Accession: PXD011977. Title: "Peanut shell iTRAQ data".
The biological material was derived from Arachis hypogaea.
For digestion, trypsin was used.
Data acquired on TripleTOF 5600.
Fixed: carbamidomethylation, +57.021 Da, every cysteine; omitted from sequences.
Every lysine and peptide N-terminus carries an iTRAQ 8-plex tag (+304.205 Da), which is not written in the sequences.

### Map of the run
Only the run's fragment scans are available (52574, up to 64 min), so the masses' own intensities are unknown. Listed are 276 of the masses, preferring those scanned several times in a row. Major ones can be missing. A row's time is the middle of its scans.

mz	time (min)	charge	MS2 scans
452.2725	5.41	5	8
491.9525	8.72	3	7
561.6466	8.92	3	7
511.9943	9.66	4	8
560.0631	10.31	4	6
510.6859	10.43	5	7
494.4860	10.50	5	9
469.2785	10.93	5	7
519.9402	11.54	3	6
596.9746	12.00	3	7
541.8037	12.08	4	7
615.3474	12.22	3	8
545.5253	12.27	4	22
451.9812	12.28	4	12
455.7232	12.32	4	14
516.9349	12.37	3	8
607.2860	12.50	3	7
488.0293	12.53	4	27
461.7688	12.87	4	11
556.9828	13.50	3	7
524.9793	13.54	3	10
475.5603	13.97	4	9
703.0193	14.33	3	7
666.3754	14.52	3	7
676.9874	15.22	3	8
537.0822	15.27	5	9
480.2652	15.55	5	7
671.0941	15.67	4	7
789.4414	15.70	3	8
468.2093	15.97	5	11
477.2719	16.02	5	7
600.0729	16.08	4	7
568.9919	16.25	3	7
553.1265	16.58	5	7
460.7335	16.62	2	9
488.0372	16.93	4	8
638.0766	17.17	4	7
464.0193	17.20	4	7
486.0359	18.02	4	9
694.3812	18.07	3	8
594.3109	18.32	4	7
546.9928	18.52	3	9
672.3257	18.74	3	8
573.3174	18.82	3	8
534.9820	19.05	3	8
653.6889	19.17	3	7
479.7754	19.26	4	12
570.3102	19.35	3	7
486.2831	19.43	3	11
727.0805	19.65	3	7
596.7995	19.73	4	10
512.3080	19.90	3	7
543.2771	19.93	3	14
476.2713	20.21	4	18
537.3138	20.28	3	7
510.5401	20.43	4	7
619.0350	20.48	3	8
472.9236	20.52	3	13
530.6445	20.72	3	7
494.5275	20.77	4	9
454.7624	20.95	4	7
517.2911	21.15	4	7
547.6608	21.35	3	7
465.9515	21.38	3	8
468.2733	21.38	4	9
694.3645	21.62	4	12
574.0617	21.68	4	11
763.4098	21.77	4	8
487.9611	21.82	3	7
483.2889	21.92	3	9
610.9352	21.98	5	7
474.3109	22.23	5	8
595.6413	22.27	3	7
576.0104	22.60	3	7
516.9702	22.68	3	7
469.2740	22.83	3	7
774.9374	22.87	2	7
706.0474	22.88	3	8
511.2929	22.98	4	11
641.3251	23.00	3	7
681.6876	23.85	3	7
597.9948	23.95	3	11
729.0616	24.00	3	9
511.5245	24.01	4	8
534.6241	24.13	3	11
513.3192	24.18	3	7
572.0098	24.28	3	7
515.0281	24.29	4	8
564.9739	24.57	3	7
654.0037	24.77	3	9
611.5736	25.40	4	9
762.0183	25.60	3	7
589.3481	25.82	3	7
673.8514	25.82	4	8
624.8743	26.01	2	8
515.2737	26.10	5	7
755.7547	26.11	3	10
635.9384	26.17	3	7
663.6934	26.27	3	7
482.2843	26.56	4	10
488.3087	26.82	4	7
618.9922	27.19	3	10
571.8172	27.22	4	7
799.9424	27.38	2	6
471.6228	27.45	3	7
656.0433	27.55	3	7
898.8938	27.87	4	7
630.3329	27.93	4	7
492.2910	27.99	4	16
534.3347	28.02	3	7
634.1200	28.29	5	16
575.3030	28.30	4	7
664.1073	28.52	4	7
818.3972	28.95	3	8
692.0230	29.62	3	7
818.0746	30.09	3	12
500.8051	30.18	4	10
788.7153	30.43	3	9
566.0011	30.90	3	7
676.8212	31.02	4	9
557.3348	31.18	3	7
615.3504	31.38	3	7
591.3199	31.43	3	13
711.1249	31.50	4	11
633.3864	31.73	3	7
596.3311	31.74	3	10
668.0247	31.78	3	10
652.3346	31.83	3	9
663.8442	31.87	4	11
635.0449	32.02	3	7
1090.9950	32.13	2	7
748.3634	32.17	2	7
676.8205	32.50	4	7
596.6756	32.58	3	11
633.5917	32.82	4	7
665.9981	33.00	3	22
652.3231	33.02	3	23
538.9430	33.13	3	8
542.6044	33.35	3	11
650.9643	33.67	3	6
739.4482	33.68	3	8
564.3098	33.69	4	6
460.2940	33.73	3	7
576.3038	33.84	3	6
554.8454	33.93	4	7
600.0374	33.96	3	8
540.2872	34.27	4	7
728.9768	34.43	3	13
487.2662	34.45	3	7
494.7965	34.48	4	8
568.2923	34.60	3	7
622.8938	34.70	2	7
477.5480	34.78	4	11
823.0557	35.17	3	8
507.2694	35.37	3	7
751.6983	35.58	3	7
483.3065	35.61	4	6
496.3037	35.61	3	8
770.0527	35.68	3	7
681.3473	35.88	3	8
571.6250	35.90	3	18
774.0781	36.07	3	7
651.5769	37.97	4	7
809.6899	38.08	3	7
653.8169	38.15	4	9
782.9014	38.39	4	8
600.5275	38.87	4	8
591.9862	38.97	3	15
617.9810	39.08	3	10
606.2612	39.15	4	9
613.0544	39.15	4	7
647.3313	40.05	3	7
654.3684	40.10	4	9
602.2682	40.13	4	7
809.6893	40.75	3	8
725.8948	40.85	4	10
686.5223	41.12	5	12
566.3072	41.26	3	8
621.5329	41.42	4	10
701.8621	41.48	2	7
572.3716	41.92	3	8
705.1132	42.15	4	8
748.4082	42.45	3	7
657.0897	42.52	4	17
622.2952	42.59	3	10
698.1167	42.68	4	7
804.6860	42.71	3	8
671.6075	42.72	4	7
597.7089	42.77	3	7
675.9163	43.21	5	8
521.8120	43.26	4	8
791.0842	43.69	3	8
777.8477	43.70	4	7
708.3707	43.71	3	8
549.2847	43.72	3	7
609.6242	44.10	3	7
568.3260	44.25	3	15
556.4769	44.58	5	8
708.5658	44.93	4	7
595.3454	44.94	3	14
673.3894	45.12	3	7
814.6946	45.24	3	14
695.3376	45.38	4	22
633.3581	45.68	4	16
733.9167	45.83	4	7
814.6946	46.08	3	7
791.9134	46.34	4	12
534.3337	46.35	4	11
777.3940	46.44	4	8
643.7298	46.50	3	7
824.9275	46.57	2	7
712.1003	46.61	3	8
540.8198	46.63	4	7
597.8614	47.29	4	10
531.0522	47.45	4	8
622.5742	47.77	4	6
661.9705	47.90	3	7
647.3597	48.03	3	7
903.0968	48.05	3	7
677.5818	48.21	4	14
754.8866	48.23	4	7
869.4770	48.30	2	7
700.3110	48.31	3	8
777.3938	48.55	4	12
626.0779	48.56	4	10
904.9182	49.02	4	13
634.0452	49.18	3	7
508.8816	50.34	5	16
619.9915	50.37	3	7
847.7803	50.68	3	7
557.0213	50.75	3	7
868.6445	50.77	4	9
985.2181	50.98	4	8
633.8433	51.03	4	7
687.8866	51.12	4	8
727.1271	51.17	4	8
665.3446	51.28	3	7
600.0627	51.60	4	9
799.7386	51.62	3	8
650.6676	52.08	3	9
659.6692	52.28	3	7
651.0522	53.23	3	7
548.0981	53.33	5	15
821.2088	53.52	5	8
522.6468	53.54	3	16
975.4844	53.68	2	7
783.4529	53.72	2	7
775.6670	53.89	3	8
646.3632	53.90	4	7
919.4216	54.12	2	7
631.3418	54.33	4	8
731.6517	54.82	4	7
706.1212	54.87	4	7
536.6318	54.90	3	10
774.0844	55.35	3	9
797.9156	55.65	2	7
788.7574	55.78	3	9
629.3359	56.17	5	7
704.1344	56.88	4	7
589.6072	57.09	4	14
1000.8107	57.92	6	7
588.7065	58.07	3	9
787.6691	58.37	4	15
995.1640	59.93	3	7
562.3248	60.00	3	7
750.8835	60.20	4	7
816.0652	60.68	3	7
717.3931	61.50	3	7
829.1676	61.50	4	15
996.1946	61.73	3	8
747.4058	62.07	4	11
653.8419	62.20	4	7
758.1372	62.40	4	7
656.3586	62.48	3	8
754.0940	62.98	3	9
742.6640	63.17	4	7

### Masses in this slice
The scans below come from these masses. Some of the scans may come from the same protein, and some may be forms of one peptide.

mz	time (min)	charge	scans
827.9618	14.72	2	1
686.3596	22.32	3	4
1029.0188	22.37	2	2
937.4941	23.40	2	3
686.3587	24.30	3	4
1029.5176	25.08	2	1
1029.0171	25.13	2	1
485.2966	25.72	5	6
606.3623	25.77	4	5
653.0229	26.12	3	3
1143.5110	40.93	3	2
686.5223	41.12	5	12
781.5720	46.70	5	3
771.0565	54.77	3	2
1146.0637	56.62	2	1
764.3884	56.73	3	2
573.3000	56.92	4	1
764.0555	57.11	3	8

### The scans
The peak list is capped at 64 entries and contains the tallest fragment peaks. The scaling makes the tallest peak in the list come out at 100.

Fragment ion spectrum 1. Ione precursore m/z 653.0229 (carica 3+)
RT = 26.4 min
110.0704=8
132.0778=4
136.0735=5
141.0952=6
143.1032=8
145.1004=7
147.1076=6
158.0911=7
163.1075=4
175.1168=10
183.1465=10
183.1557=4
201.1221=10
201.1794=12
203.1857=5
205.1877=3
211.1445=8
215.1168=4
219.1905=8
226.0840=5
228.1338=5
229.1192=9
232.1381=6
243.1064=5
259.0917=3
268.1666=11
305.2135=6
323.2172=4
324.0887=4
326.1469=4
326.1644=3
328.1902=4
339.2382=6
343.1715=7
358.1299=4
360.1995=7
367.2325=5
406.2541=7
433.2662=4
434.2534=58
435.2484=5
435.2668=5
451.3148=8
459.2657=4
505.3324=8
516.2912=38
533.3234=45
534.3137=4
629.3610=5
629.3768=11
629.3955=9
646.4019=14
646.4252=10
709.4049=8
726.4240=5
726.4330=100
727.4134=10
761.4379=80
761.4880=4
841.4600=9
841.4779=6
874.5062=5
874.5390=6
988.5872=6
Best hit: EVIDINQDPLGVQGR [99%]
Matched peaks:
761.4379  b4
434.2534  b1
533.3234  b2
516.2912  y5
646.4019  b3
268.1666  int(PLG)
629.3768  y6
175.1168  y1
201.1221  int(ID-CO)
229.1192  int(ID)
841.4600  y8
709.4049  y7-NH3
505.3324  a2
211.1445  int(PL)
406.2541  a1
360.1995  y3
158.0911  y1-NH3
343.1715  y3-NH3
232.1381  y2
305.2135  tag ion
874.5062  b5
243.1064  int(NQ)
726.4240  y7
367.2325  int(PLGV)
228.1338  int(IN)
459.2657  y4
215.1168  y2-NH3

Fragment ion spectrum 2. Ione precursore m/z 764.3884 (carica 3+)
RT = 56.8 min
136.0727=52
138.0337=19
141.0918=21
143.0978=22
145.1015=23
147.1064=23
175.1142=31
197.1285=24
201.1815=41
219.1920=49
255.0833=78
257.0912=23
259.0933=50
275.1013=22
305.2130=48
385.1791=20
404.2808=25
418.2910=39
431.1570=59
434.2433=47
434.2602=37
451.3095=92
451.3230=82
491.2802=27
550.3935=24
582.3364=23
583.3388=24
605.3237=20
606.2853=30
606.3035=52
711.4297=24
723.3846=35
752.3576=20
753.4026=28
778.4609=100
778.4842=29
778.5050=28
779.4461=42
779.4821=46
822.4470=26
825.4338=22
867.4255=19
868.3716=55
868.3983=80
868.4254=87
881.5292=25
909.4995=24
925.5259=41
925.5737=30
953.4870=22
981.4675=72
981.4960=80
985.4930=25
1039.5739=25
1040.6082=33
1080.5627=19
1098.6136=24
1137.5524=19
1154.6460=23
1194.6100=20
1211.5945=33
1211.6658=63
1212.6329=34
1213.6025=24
Best hit: EGN[+0.9840]FDLVGNNFPVFFIR isolated at M+1 [60%]; alternatively EGN[+0.9840]FDLVGN[+0.9840]NFPVFFIR [25%]; alternatively EGN[+0.9840]FDLVGNN[+0.9840]FPVFFIR [5%]
Matched peaks, taking the likeliest candidate:
778.4609  y6
868.3983  b5
981.4960  b6
606.3035  b3
305.2130  tag ion
925.5259  y7
434.2602  b1
491.2802  b2
1039.5739  y8
583.3388  y4 isotope
582.3364  y4
953.4870  a6
1080.5627  b7
1137.5524  b8

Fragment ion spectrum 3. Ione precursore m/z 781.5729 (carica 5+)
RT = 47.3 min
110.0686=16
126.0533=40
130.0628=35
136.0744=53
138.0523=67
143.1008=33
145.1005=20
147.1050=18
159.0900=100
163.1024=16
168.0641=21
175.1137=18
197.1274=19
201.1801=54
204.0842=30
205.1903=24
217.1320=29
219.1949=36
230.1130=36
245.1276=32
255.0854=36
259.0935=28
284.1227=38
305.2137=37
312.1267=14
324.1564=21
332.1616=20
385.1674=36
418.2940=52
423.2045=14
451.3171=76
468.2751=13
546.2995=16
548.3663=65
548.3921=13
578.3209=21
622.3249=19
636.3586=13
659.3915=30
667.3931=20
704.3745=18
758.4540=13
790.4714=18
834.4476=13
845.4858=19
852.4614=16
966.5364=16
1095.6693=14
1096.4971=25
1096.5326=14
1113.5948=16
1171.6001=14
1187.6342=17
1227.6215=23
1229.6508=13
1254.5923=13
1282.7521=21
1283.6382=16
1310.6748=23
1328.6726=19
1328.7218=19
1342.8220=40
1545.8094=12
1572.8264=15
Best hit: YRPSSAFNTPFWTTN[+0.9840]SGNPVWNNNSVLTVGNR isolated at M+1 [25%]; alternatively YRPSSAFNTPFWTTNSGN[+0.9840]PVWNNNSVLTVGNR isolated at M+1 [20%]; alternatively YRPSSAFNTPFWTTN[+0.9840]SGN[+0.9840]PVWNNNSVLTVGNR [15%]; alternatively something else [40%]
Matched peaks, taking the likeliest candidate:
159.0900  imm(W)
136.0744  imm(Y)
305.2137  tag ion
659.3915  y6
1227.6215  b8
1310.6748  b9-H2O
1328.6726  b9
845.4858  y8
704.3745  b10-H2O++
1187.6342  y11
966.5364  b6
1113.5948  b7
546.2995  y5
1572.8264  b11
758.4540  y7
468.2751  b1

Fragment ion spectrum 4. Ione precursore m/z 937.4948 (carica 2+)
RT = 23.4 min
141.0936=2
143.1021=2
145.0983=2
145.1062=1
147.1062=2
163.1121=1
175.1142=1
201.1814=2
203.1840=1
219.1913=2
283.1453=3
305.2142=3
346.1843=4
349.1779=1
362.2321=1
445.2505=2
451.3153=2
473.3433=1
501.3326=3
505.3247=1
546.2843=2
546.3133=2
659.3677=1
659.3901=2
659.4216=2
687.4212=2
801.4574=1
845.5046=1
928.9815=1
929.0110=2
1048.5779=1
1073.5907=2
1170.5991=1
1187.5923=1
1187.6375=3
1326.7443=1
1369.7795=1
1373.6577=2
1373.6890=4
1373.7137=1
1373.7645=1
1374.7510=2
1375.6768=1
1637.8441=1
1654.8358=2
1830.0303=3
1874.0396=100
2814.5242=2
Best hit: PVWNNNSVLTVGNR [85%]; alternatively something else [15%]
Matched peaks:
346.1843  y3
1373.6890  y12
305.2142  tag ion
501.3326  b2
659.3901  y6
929.0110  parent-NH3++
659.4216  a3
445.2505  y4
1073.5907  y10
687.4212  b3
473.3433  a2
1170.5991  y11-NH3
1187.5923  y11
801.4574  b4

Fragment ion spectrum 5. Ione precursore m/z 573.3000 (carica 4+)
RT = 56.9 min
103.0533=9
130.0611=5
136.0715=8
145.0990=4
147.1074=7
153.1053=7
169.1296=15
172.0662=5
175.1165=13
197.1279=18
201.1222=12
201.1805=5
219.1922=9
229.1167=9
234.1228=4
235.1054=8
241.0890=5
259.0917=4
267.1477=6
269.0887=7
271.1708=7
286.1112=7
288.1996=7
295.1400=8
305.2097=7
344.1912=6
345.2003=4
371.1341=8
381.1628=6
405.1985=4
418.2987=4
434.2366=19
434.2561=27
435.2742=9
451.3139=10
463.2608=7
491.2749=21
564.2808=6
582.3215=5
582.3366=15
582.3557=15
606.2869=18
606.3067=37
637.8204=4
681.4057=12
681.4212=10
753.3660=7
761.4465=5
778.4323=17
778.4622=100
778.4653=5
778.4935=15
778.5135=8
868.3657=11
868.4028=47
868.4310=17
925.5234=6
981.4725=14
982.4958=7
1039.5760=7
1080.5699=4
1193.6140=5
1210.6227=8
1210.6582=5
Best hit: EGN[+0.9840]FDLVGNNFPVFFIR [99%]
Matched peaks:
778.4622  y6
868.4028  b5
606.3067  b3
434.2561  b1
491.2749  b2
197.1279  int(PV)
582.3366  y4
981.4725  b6
175.1165  y1
201.1222  int(DL-CO)
681.4057  y5
435.2742  y3
229.1167  int(DL)
1210.6227  y10
288.1996  y2
463.2608  y7++
753.3660  b4
1039.5760  y8
305.2097  tag ion
286.1112  int(GNN)
925.5234  y7
1193.6140  y10-NH3
761.4465  y6-NH3
1080.5699  b7

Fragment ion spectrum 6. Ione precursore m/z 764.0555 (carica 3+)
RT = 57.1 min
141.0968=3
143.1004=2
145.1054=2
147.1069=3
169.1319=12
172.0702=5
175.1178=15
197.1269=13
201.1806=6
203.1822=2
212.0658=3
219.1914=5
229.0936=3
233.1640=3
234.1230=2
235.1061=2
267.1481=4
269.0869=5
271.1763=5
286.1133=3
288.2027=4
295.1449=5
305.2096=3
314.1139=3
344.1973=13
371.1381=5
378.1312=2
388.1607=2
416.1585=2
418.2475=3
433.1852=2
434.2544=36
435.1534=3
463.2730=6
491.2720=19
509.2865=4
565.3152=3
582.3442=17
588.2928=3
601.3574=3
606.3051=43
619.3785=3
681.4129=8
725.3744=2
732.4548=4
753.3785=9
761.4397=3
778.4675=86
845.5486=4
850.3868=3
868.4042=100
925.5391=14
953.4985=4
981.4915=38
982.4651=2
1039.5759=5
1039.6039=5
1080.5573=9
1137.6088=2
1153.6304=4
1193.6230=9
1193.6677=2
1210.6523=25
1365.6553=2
Same neutral mass as scan 5, at another charge and at about the same time. The peaks in common include scan 5's y1, y2, y4, y5, y6, y7, y7++ and y8.
Best hit: EGN[+0.9840]FDLVGNNFPVFFIR [99%]
Matched peaks:
868.4042  b5
778.4675  y6
606.3051  b3
981.4915  b6
434.2544  b1
1210.6523  y10
491.2720  b2
582.3442  y4
175.1178  y1
925.5391  y7
344.1973  int(FPV)
1193.6230  y10-NH3
1080.5573  b7
753.3785  b4
681.4129  y5
463.2730  y7++
295.1449  int(FF)
271.1763  y2-NH3
1039.5759  y8
288.2027  y2
953.4985  a6
1153.6304  y9
761.4397  y6-NH3
435.1534  int(GN[+0.9840]FD)
850.3868  b5-H2O
418.2475  y3-NH3
565.3152  y4-NH3
588.2928  b3-H2O
229.0936  int(NN)
378.1312  int(N[+0.9840]FD)
433.1852  int(GNNF)
1365.6553  b10

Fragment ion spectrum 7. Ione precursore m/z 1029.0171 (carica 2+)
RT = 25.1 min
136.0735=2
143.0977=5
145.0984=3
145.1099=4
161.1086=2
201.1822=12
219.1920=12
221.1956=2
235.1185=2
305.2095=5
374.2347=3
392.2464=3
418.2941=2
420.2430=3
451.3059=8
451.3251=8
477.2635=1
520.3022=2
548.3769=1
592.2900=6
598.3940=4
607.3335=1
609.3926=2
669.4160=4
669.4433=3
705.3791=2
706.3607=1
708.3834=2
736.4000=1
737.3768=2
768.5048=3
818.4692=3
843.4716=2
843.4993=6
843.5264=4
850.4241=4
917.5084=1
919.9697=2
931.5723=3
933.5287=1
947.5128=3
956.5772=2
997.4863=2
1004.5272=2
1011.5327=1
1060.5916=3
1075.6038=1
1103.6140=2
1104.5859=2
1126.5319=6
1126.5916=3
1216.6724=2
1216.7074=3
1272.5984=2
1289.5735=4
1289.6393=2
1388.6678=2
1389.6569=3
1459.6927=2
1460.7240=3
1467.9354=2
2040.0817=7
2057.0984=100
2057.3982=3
Best hit: SQSENFEYVAFK [99%]
Matched peaks:
451.3251  y1
1126.5319  b7
850.4241  b5
669.4160  y3
598.3940  y2
1289.5735  b8
392.2464  b1
768.5048  y4
1060.5916  y6
931.5723  y5
1388.6678  b9
136.0735  imm(Y)
520.3022  b2
997.4863  b6
1459.6927  b10
607.3335  b3

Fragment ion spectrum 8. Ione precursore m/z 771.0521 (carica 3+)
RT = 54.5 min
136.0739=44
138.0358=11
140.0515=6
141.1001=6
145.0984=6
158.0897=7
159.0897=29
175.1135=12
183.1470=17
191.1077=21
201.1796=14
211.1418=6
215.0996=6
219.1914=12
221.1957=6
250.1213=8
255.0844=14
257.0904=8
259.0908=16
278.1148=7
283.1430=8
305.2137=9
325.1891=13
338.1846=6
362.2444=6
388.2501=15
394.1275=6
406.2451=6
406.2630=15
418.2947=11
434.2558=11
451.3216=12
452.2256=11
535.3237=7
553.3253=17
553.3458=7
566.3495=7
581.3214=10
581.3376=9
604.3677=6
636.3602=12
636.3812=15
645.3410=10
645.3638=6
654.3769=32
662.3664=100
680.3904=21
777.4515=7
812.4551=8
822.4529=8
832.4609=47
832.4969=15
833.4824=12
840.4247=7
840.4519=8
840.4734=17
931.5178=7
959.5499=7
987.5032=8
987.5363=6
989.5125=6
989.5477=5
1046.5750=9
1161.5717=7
Best hit: TFTWFYDDVGIPINYR [99%]
Matched peaks:
662.3664  y5
832.4609  y7
136.0739  imm(Y)
654.3769  b3
159.0897  imm(W)
553.3253  b2
406.2630  b1
325.1891  int(PIN)
636.3602  b3-H2O
452.2256  y3
645.3410  y5-NH3
305.2137  tag ion
1046.5750  y9
822.4529  b4-H2O
250.1213  int(NY-CO)
840.4519  b4
535.3237  b2-H2O
931.5178  y8
1161.5717  y10
158.0897  y1-NH3
278.1148  int(NY)
338.1846  y2
394.1275  int(YDD)
987.5363  b5

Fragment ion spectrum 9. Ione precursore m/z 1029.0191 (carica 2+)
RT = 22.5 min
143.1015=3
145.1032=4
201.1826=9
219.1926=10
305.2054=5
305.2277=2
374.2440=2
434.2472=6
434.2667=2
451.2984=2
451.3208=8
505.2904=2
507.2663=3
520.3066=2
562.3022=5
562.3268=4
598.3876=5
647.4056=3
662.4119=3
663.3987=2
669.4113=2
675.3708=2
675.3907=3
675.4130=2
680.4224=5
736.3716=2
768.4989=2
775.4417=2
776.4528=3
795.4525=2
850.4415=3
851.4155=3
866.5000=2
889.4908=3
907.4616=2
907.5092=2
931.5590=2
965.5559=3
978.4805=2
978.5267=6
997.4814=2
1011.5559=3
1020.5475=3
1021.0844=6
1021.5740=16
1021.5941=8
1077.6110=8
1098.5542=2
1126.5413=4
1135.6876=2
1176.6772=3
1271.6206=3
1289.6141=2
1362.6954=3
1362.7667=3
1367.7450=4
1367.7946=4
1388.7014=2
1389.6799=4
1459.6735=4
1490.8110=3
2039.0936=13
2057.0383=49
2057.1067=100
The same precursor as scan 7, but 3 min earlier. The peaks in common include scan 7's b6, b7, b10, y1, y2, y3, y4 and y5.
Best hit: SQSENFEYVAFK [90%]
Matched peaks:
451.3208  y1
598.3876  y2
1126.5413  b7
1459.6735  b10
1020.5475  parent-NH3++
1289.6141  b8
997.4814  b6
931.5590  y5
669.4113  y3
736.3716  b4
768.4989  y4
520.3066  b2

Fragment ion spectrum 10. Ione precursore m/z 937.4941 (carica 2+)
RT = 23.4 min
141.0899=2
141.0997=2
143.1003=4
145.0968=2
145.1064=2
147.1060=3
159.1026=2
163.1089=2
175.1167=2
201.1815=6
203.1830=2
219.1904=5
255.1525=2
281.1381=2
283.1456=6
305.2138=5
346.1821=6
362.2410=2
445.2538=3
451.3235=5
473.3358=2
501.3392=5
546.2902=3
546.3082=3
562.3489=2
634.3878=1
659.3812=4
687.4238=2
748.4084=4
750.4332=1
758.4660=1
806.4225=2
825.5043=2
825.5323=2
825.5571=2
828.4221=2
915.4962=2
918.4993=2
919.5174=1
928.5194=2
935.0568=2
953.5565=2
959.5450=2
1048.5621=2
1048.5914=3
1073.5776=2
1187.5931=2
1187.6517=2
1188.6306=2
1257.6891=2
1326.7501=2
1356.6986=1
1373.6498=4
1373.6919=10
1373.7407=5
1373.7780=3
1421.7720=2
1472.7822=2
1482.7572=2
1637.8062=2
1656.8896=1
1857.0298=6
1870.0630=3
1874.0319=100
Same precursor as scan 4 and at about the same time. Recurring here: that scan's b2, b3, y3, y4, y6, y10, y11 and y12.
Best hit: PVWNNNSVLTVGNR [99%]
Matched peaks:
1874.0319  parent
1373.6919  y12
346.1821  y3
501.3392  b2
305.2138  tag ion
659.3812  y6
445.2538  y4
546.3082  y5
473.3358  a2
687.4238  b3
175.1167  y1
1073.5776  y10
1472.7822  y13
959.5450  y9
915.4962  b5
1187.5931  y11
928.5194  parent-H2O++
1356.6986  y12-NH3
758.4660  y7

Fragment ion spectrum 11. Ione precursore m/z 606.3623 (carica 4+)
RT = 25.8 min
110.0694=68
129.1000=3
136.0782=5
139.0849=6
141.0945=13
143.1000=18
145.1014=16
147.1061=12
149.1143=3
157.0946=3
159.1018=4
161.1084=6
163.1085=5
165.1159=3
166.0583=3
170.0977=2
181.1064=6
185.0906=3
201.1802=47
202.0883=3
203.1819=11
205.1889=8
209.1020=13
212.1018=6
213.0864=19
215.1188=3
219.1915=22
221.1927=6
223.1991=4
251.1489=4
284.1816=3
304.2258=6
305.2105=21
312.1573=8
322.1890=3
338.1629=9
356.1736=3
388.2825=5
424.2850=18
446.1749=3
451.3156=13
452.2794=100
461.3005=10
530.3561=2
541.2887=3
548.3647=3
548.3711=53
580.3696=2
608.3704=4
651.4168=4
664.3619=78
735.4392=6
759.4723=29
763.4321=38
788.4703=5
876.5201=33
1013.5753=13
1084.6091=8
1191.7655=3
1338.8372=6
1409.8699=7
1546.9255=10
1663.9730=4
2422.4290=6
Best hit: FPDVIHAFKPNPK [99%]
Matched peaks:
452.2794  b1
664.3619  b3
110.0694  imm(H)
548.3711  y2
763.4321  b4
876.5201  b5
759.4723  y4
305.2105  tag ion
213.0864  int(PD)
424.2850  a1
1013.5753  b6
209.1020  int(HA)
451.3156  y1
1546.9255  y8
312.1573  int(PDV)
1084.6091  b7
1409.8699  y7
212.1018  int(PN)
1338.8372  y6
181.1064  int(HA-CO)
735.4392  a4
2422.4290  parent
788.4703  int(HAFK)
1663.9730  b9
251.1489  int(IH)
651.4168  int(AFK)
322.1890  int(IHA)
1191.7655  y5
185.0906  int(PD-CO)
356.1736  int(HAF)

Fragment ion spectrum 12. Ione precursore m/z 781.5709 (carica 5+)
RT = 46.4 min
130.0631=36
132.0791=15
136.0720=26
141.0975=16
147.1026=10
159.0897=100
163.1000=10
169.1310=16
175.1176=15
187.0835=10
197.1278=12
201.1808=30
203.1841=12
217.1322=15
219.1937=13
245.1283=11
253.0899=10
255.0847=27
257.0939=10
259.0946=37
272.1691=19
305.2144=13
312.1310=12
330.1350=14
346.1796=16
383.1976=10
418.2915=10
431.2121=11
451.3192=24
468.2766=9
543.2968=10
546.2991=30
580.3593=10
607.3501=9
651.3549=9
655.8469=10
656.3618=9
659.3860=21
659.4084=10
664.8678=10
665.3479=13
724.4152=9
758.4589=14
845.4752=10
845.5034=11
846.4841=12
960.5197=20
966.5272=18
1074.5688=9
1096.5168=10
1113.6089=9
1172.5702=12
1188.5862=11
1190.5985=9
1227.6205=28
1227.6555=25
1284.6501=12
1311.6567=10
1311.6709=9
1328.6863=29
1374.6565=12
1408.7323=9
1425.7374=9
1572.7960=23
Best hit: YRPSSAFNTPFWTTNSGNPVWNNN[+0.9840]SVLTVGNR isolated at M+1 [30%]; alternatively YRPSSAFNTPFWTTN[+0.9840]SGNPVWNNN[+0.9840]SVLTVGNR [25%]; alternatively YRPSSAFNTPFWTTNSGN[+0.9840]PVWNNN[+0.9840]SVLTVGNR [20%]; alternatively something else [25%]
Matched peaks, taking the likeliest candidate:
159.0897  imm(W)
546.2991  y5
1328.6863  b9
1227.6555  b8
1572.7960  b11
659.3860  y6
960.5197  y9
966.5272  b6
346.1796  y3
175.1176  y1
217.1322  int(PF-CO)
758.4589  y7
305.2144  tag ion
197.1278  int(PV)
1374.6565  y12
846.4841  y8 isotope
245.1283  int(PF)
1188.5862  y11
655.8469  b9-H2O++
1311.6567  b9-NH3
845.4752  y8
468.2766  b1
607.3501  b2-NH3
1113.6089  b7
1408.7323  b10-NH3
1425.7374  b10
1074.5688  y10

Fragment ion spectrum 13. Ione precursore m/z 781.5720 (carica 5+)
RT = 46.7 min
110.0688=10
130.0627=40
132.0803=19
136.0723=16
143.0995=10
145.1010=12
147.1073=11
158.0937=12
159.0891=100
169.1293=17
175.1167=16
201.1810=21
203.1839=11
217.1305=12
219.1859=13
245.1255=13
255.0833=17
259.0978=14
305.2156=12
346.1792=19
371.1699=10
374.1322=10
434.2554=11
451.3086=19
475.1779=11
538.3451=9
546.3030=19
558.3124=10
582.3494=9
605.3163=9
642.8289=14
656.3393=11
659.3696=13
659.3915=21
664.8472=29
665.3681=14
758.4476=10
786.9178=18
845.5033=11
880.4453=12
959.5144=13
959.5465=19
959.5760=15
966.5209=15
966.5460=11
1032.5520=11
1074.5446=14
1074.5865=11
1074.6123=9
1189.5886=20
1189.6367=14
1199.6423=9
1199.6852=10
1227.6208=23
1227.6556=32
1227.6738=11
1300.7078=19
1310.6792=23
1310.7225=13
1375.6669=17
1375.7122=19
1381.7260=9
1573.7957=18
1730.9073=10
Against scan 10, the neutral mass is about 2029.85 Da heavier. Recurring here: scan 10's y1, y3, y5 and y6.
Best hit: YRPSSAFNTPFWTTNSGNPVWN[+0.9840]N[+0.9840]NSVLTVGNR [80%]; alternatively YRPSSAFNTPFWTTNSGNPVWN[+0.9840]NN[+0.9840]SVLTVGNR [10%]
Matched peaks, taking the likeliest candidate:
159.0891  imm(W)
1227.6556  b8
664.8472  b9++
1310.6792  b9-H2O
659.3915  y6
1189.5886  y11
346.1792  y3
546.3030  y5
786.9178  b11++
1375.6669  y12
175.1167  y1
966.5209  b6
1074.5446  y10
959.5144  y9
158.0937  y1-NH3
656.3393  b9-NH3++
758.4476  y7
605.3163  b8-H2O++
1199.6423  a8

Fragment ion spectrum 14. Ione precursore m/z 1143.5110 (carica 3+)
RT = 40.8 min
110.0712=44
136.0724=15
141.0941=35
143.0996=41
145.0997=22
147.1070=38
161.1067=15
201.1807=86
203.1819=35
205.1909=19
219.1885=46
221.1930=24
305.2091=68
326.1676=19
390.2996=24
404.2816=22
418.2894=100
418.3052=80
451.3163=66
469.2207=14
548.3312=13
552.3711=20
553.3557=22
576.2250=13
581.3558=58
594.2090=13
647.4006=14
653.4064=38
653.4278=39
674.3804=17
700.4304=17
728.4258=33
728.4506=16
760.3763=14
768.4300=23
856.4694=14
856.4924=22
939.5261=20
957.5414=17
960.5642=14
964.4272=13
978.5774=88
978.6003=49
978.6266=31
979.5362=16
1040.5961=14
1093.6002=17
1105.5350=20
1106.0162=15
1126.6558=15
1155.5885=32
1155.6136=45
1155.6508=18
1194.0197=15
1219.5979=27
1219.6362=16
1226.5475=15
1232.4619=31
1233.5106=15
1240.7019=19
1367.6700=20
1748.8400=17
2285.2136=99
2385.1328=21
Best hit: LYFQTM[+15.9949]DPDHEDNFDFDPLDTTK [99%]
Matched peaks:
418.2894  b1
978.5774  y6
305.2091  tag ion
451.3163  y1
581.3558  b2
110.0712  imm(H)
653.4064  y3
728.4258  b3
1155.5885  b7-CH4SO
1219.5979  b7
390.2996  a1
768.4300  y4
553.3557  a2
856.4924  b4
552.3711  y2
1367.6700  b9-CH4SO
1105.5350  y16++
939.5261  b5-H2O
326.1676  int(DPL)
700.4304  a3
1093.6002  y7
957.5414  b5
960.5642  y6-H2O
594.2090  int(PDHED)

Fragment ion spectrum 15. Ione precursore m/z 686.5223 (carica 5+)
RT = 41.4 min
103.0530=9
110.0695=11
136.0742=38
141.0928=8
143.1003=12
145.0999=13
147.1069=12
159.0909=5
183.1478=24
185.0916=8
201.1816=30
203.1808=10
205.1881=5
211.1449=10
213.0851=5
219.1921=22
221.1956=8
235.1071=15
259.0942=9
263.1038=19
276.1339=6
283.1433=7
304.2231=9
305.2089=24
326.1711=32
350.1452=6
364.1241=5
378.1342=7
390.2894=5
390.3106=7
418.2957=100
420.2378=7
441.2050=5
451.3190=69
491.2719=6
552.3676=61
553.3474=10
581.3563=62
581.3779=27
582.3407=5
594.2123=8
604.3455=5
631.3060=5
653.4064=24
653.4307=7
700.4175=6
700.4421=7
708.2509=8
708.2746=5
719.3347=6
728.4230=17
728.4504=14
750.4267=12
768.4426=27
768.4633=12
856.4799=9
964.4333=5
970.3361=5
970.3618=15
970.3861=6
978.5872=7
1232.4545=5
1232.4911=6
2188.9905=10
The same neutral mass as scan 14, in a different charge state. Shared peaks include that scan's b2, b3, b4, y1, y2, y3, y4 and y6.
Best hit: LYFQTM[+15.9949]DPDHEDNFDFDPLDTTK [90%]
Matched peaks:
418.2957  b1
451.3190  y1
581.3563  b2
552.3676  y2
136.0742  imm(Y)
326.1711  int(DPL)
768.4426  y4
653.4064  y3
183.1478  int(PL-CO)
263.1038  int(FD)
728.4230  b3
235.1071  int(FD-CO)
750.4267  y4-H2O
110.0695  imm(H)
211.1449  int(PL)
856.4799  b4
594.2123  int(PDHED)
185.0916  int(DP-CO)
978.5872  y6
700.4421  a3
350.1452  int(PDH)
276.1339  int(FQ)
213.0851  int(DP)

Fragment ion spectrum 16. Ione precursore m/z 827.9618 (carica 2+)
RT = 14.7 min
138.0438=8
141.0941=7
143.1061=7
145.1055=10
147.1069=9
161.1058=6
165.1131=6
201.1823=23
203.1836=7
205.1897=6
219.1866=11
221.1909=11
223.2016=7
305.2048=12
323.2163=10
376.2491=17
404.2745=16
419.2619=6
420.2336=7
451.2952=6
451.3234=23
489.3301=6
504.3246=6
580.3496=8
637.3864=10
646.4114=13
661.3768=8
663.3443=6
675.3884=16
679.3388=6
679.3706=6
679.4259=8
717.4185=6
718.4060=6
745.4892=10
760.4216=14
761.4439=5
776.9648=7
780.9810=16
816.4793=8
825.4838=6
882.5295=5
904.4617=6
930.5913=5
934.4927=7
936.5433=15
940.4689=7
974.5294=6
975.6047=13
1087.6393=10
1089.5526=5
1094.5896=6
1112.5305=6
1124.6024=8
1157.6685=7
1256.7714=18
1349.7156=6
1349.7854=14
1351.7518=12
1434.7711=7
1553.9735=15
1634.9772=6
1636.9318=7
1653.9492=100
Best hit: ALADYVHEK isolated at M+1 [90%]
Matched peaks:
451.3234  y1
376.2491  b1
675.3884  b4
580.3496  y2
816.4793  y4
1094.5896  y6
489.3301  b2
717.4185  y3

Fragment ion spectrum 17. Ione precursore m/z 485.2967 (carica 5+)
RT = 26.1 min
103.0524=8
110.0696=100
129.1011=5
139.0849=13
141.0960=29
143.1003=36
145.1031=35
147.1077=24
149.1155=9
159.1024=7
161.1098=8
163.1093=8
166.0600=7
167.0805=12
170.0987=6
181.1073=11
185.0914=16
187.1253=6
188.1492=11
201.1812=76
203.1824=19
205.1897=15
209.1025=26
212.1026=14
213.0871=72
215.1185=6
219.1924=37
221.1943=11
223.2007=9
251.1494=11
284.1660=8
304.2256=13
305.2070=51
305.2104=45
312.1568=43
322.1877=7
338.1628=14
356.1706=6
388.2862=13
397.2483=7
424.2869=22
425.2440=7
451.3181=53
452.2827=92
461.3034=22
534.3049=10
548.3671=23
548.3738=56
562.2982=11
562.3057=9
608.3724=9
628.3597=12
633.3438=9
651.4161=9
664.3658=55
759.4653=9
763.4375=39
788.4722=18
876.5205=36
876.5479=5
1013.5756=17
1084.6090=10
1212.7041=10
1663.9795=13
Same neutral mass as scan 11, in a different charge state and at about the same time. The peaks in common include scan 11's b4, b5, b6, b7, b9, y1, y2 and y4.
Best hit: FPDVIHAFKPNPK [99%]
Matched peaks:
110.0696  imm(H)
452.2827  b1
548.3738  y2
664.3658  b3
451.3181  y1
312.1568  int(PDV)
763.4375  b4
876.5205  b5
424.2869  a1
788.4722  int(HAFK)
1013.5756  b6
1663.9795  b9
562.2982  int(PDVIH)
1084.6090  b7
651.4161  int(AFK)
759.4653  y4
322.1877  int(IHA)
425.2440  int(PDVI)
356.1706  int(HAF)

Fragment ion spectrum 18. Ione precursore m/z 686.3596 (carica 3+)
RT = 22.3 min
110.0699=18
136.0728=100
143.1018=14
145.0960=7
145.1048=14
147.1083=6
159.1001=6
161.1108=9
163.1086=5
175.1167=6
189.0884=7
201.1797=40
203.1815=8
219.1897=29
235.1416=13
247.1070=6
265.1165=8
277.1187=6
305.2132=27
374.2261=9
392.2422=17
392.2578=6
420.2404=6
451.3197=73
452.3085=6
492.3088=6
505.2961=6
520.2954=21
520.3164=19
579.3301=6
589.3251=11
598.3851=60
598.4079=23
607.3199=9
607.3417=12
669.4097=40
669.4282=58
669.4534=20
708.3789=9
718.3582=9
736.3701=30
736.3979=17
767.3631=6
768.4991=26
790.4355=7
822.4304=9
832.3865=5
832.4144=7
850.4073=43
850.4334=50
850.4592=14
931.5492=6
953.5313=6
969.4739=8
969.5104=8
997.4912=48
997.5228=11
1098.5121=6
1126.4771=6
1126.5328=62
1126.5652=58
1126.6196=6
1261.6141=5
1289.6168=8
Same neutral mass as scan 9, in a different charge state and at about the same time. Shared peaks include that scan's b4, b6, b7, b8, y1, y2, y4 and y5.
Best hit: SQSENFEYVAFK [99%]
Matched peaks:
136.0728  imm(Y)
451.3197  y1
1126.5328  b7
598.3851  y2
669.4282  y3
850.4334  b5
997.4912  b6
736.3701  b4
305.2132  tag ion
768.4991  y4
520.2954  b2
392.2422  b1
607.3417  b3
589.3251  b3-H2O
718.3582  b4-H2O
822.4304  a5
1289.6168  b8
832.4144  b5-H2O
931.5492  y5
579.3301  a3
492.3088  a2
277.1187  int(FE)

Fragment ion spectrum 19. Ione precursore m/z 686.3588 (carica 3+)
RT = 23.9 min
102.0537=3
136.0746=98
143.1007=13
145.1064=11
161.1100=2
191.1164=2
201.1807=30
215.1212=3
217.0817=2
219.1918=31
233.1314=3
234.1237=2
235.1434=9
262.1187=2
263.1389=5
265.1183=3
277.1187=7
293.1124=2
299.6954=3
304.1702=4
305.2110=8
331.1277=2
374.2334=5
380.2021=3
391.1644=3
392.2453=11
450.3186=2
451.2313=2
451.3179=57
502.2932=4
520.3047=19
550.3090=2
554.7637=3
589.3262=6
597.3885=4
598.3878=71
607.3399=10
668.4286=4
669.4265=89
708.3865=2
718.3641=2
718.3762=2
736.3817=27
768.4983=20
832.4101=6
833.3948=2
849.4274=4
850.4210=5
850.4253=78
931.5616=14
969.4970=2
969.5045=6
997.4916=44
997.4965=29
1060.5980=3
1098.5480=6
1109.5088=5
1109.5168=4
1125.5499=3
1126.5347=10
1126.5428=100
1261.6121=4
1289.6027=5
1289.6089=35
The same precursor as scan 18, but 2 min later. Recurring here: that scan's b6, b7, b8, y1, y2, y3, y4 and y5.
Best hit: SQSENFEYVAFK [99%]
Matched peaks:
136.0746  imm(Y)
669.4265  y3
598.3878  y2
451.3179  y1
997.4916  b6
736.3817  b4
768.4983  y4
520.3047  b2
931.5616  y5
392.2453  b1
607.3399  b3
1126.5347  b7
235.1434  int(YV-CO)
305.2110  tag ion
277.1187  int(FE)
832.4101  b5-H2O
589.3262  b3-H2O
1289.6027  b8
1109.5088  b7-NH3
850.4210  b5
263.1389  int(YV)
502.2932  b2-H2O
391.1644  int(ENF)
102.0537  imm(E)
1060.5980  y6
265.1183  int(EY-CO)
299.6954  y2++
331.1277  int(SEN)
234.1237  int(NF-CO)
718.3641  b4-H2O
708.3865  a4
969.4970  a6
293.1124  int(EY)
217.0817  int(SE)
262.1187  int(NF)
833.3948  b5-NH3

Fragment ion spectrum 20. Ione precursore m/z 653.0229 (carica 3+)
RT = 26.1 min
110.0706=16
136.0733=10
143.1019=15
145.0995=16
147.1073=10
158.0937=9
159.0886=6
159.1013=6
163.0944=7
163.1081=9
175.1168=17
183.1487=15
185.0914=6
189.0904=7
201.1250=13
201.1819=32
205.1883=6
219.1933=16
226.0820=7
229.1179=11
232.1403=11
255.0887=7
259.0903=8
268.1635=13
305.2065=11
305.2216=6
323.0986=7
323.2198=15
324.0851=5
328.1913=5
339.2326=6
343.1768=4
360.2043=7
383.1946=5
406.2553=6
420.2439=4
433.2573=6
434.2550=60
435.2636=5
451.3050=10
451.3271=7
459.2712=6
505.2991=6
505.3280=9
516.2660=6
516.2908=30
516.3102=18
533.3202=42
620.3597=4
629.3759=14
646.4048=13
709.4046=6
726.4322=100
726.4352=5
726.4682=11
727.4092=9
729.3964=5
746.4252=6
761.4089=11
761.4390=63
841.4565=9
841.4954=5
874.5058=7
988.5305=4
Same precursor as scan 1 and at about the same time. Shared peaks include that scan's y1, y2, y3, y4, y5, y6, y7 and y8.
Best hit: EVIDINQDPLGVQGR [99%]
Matched peaks:
726.4322  y7
761.4390  b4
434.2550  b1
533.3202  b2
516.2908  y5
175.1168  y1
629.3759  y6
201.1250  int(ID-CO)
646.4048  b3
229.1179  int(ID)
232.1403  y2
505.3280  a2
158.0937  y1-NH3
841.4565  y8
360.2043  y3
874.5058  b5
406.2553  a1
709.4046  y7-NH3
459.2712  y4
383.1946  int(DPLG)
343.1768  y3-NH3

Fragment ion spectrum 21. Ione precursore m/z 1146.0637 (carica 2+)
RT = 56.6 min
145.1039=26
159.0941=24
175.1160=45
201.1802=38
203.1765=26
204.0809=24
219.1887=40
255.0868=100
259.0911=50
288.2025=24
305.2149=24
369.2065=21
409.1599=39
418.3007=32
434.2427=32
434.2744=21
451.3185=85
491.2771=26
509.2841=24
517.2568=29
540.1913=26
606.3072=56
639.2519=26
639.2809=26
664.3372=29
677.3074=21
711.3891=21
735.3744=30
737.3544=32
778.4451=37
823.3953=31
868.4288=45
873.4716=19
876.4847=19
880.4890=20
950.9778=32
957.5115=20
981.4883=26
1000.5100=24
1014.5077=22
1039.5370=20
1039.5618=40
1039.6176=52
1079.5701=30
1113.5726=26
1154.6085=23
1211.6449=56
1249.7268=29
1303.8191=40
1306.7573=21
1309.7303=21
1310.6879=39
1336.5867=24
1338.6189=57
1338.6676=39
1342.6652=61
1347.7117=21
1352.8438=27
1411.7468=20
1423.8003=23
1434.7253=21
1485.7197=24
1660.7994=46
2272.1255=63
Against scan 5, the neutral mass is about 0.94 Da heavier. The peaks in common include that scan's b2, b3, b6, y1, y2 and y8.
Best hit: EGN[+0.9840]FDLVGN[+0.9840]NFPVFFIR [90%]; alternatively EGN[+0.9840]FDLVGNN[+0.9840]FPVFFIR [5%]
Matched peaks, taking the likeliest candidate:
606.3072  b3
1211.6449  y10
175.1160  y1
1039.5618  y8
1310.6879  y11
735.3744  b4-H2O
981.4883  b6
491.2771  b2
288.2025  y2
305.2149  tag ion
1154.6085  y9
1423.8003  y12

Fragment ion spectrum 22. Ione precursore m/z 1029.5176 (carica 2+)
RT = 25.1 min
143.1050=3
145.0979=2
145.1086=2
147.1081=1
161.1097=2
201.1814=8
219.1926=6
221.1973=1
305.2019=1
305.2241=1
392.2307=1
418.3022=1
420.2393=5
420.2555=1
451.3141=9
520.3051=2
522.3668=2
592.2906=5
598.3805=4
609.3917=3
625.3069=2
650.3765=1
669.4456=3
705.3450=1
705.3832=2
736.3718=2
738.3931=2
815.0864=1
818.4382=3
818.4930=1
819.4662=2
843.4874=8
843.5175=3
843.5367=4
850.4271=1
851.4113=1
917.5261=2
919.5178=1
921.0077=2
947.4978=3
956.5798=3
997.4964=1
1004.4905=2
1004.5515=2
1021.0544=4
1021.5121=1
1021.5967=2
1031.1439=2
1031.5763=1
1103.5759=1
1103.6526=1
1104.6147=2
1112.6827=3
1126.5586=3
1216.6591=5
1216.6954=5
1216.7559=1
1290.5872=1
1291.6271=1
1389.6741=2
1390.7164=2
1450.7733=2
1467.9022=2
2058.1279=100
Best hit: SQSEN[+0.9840]FEYVAFK [20%]; alternatively SQSENFEYVAFK isolated at M+1 [15%]; alternatively something else [65%]
Matched peaks, taking the likeliest candidate:
451.3141  y1
598.3805  y2
736.3718  b4
520.3051  b2
1389.6741  b9
1290.5872  b8
851.4113  b5

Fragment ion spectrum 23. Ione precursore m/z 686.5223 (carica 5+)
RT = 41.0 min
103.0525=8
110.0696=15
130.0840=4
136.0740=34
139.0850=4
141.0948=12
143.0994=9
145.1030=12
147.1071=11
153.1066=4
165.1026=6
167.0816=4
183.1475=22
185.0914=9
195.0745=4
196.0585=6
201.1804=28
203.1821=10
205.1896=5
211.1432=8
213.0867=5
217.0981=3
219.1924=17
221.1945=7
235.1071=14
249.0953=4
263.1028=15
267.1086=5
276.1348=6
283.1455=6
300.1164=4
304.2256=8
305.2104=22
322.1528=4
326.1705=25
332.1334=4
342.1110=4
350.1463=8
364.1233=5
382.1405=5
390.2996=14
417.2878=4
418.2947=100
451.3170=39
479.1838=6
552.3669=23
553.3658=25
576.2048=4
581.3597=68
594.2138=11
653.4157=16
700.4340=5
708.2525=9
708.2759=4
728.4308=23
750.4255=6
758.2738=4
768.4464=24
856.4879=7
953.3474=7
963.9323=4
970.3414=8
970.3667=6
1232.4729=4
Same precursor as scan 15 and at about the same time. The peaks in common include scan 15's b1, b2, b3, b4, y1, y2, y3 and y4.
Best hit: LYFQTM[+15.9949]DPDHEDNFDFDPLDTTK [90%]
Matched peaks:
418.2947  b1
581.3597  b2
451.3170  y1
136.0740  imm(Y)
553.3658  a2
326.1705  int(DPL)
768.4464  y4
552.3669  y2
728.4308  b3
183.1475  int(PL-CO)
305.2104  tag ion
653.4157  y3
110.0696  imm(H)
263.1028  int(FD)
235.1071  int(FD-CO)
390.2996  a1
594.2138  int(PDHED)
185.0914  int(DP-CO)
350.1463  int(PDH)
211.1432  int(PL)
856.4879  b4
276.1348  int(FQ)
750.4255  y4-H2O
213.0867  int(DP)
267.1086  int(HE)
700.4340  a3
963.9323  b13++

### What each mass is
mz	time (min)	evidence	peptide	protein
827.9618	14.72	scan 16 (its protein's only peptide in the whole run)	ALADYVHEK isolated at M+1	Alpha-galactosidase (A0A445B5X3) (rests on one peptide)
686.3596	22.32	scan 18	SQSENFEYVAFK	Arachin 6 (A1DZF0)
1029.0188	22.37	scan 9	SQSENFEYVAFK	Arachin 6 (A1DZF0)
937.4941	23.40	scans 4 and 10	PVWNNNSVLTVGNR	Catalase (A0A445BRP0)
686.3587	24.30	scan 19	SQSENFEYVAFK	Arachin 6 (A1DZF0)
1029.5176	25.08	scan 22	SQSEN[+0.9840]FEYVAFK (only a guess)	Arachin 6 (A1DZF0), if the peptide is right
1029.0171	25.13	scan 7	SQSENFEYVAFK	Arachin 6 (A1DZF0)
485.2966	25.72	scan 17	FPDVIHAFKPNPK	Catalase (A0A445BRP0)
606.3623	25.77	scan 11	FPDVIHAFKPNPK	Catalase (A0A445BRP0)
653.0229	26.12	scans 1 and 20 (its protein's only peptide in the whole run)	EVIDINQDPLGVQGR	Alpha-galactosidase (A0A445B5X3) (rests on one peptide)
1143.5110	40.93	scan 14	LYFQTM[+15.9949]DPDHEDNFDFDPLDTTK	Catalase (A0A445BRP0)
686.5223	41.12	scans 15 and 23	LYFQTM[+15.9949]DPDHEDNFDFDPLDTTK	Catalase (A0A445BRP0)
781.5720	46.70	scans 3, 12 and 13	YRPSSAFNTPFWTTNSGNPVWN[+0.9840]N[+0.9840]NSVLTVGNR (site uncertain)	Catalase (A0A445BRP0)
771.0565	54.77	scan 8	TFTWFYDDVGIPINYR	Catalase (A0A445BRP0)
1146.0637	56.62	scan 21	EGN[+0.9840]FDLVGN[+0.9840]NFPVFFIR (site uncertain)	Catalase (A0A445BRP0)
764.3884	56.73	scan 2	EGN[+0.9840]FDLVGNNFPVFFIR isolated at M+1 (modification uncertain)	Catalase (A0A445BRP0)
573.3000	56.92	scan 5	EGN[+0.9840]FDLVGNNFPVFFIR	Catalase (A0A445BRP0)
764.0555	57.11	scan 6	EGN[+0.9840]FDLVGNNFPVFFIR	Catalase (A0A445BRP0)

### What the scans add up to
- Scans 1, 16 and 20: 2 peptides of Alpha-galactosidase (Ahy_A10g048738, A0A445B5X3). These scans cover residues 141-149 and 375-389 of its 485 residues.
- Scans 2, 4, 5, 6, 8, 10, 11, 13, 14, 15, 17, 21 and 23: 6 peptides of Catalase (Ahy_A08g037744, A0A445BRP0). These scans cover residues 6-37, 130-146, 151-163, 185-200 and 269-291 of its 491 residues. Scans 3 and 12 may belong here too.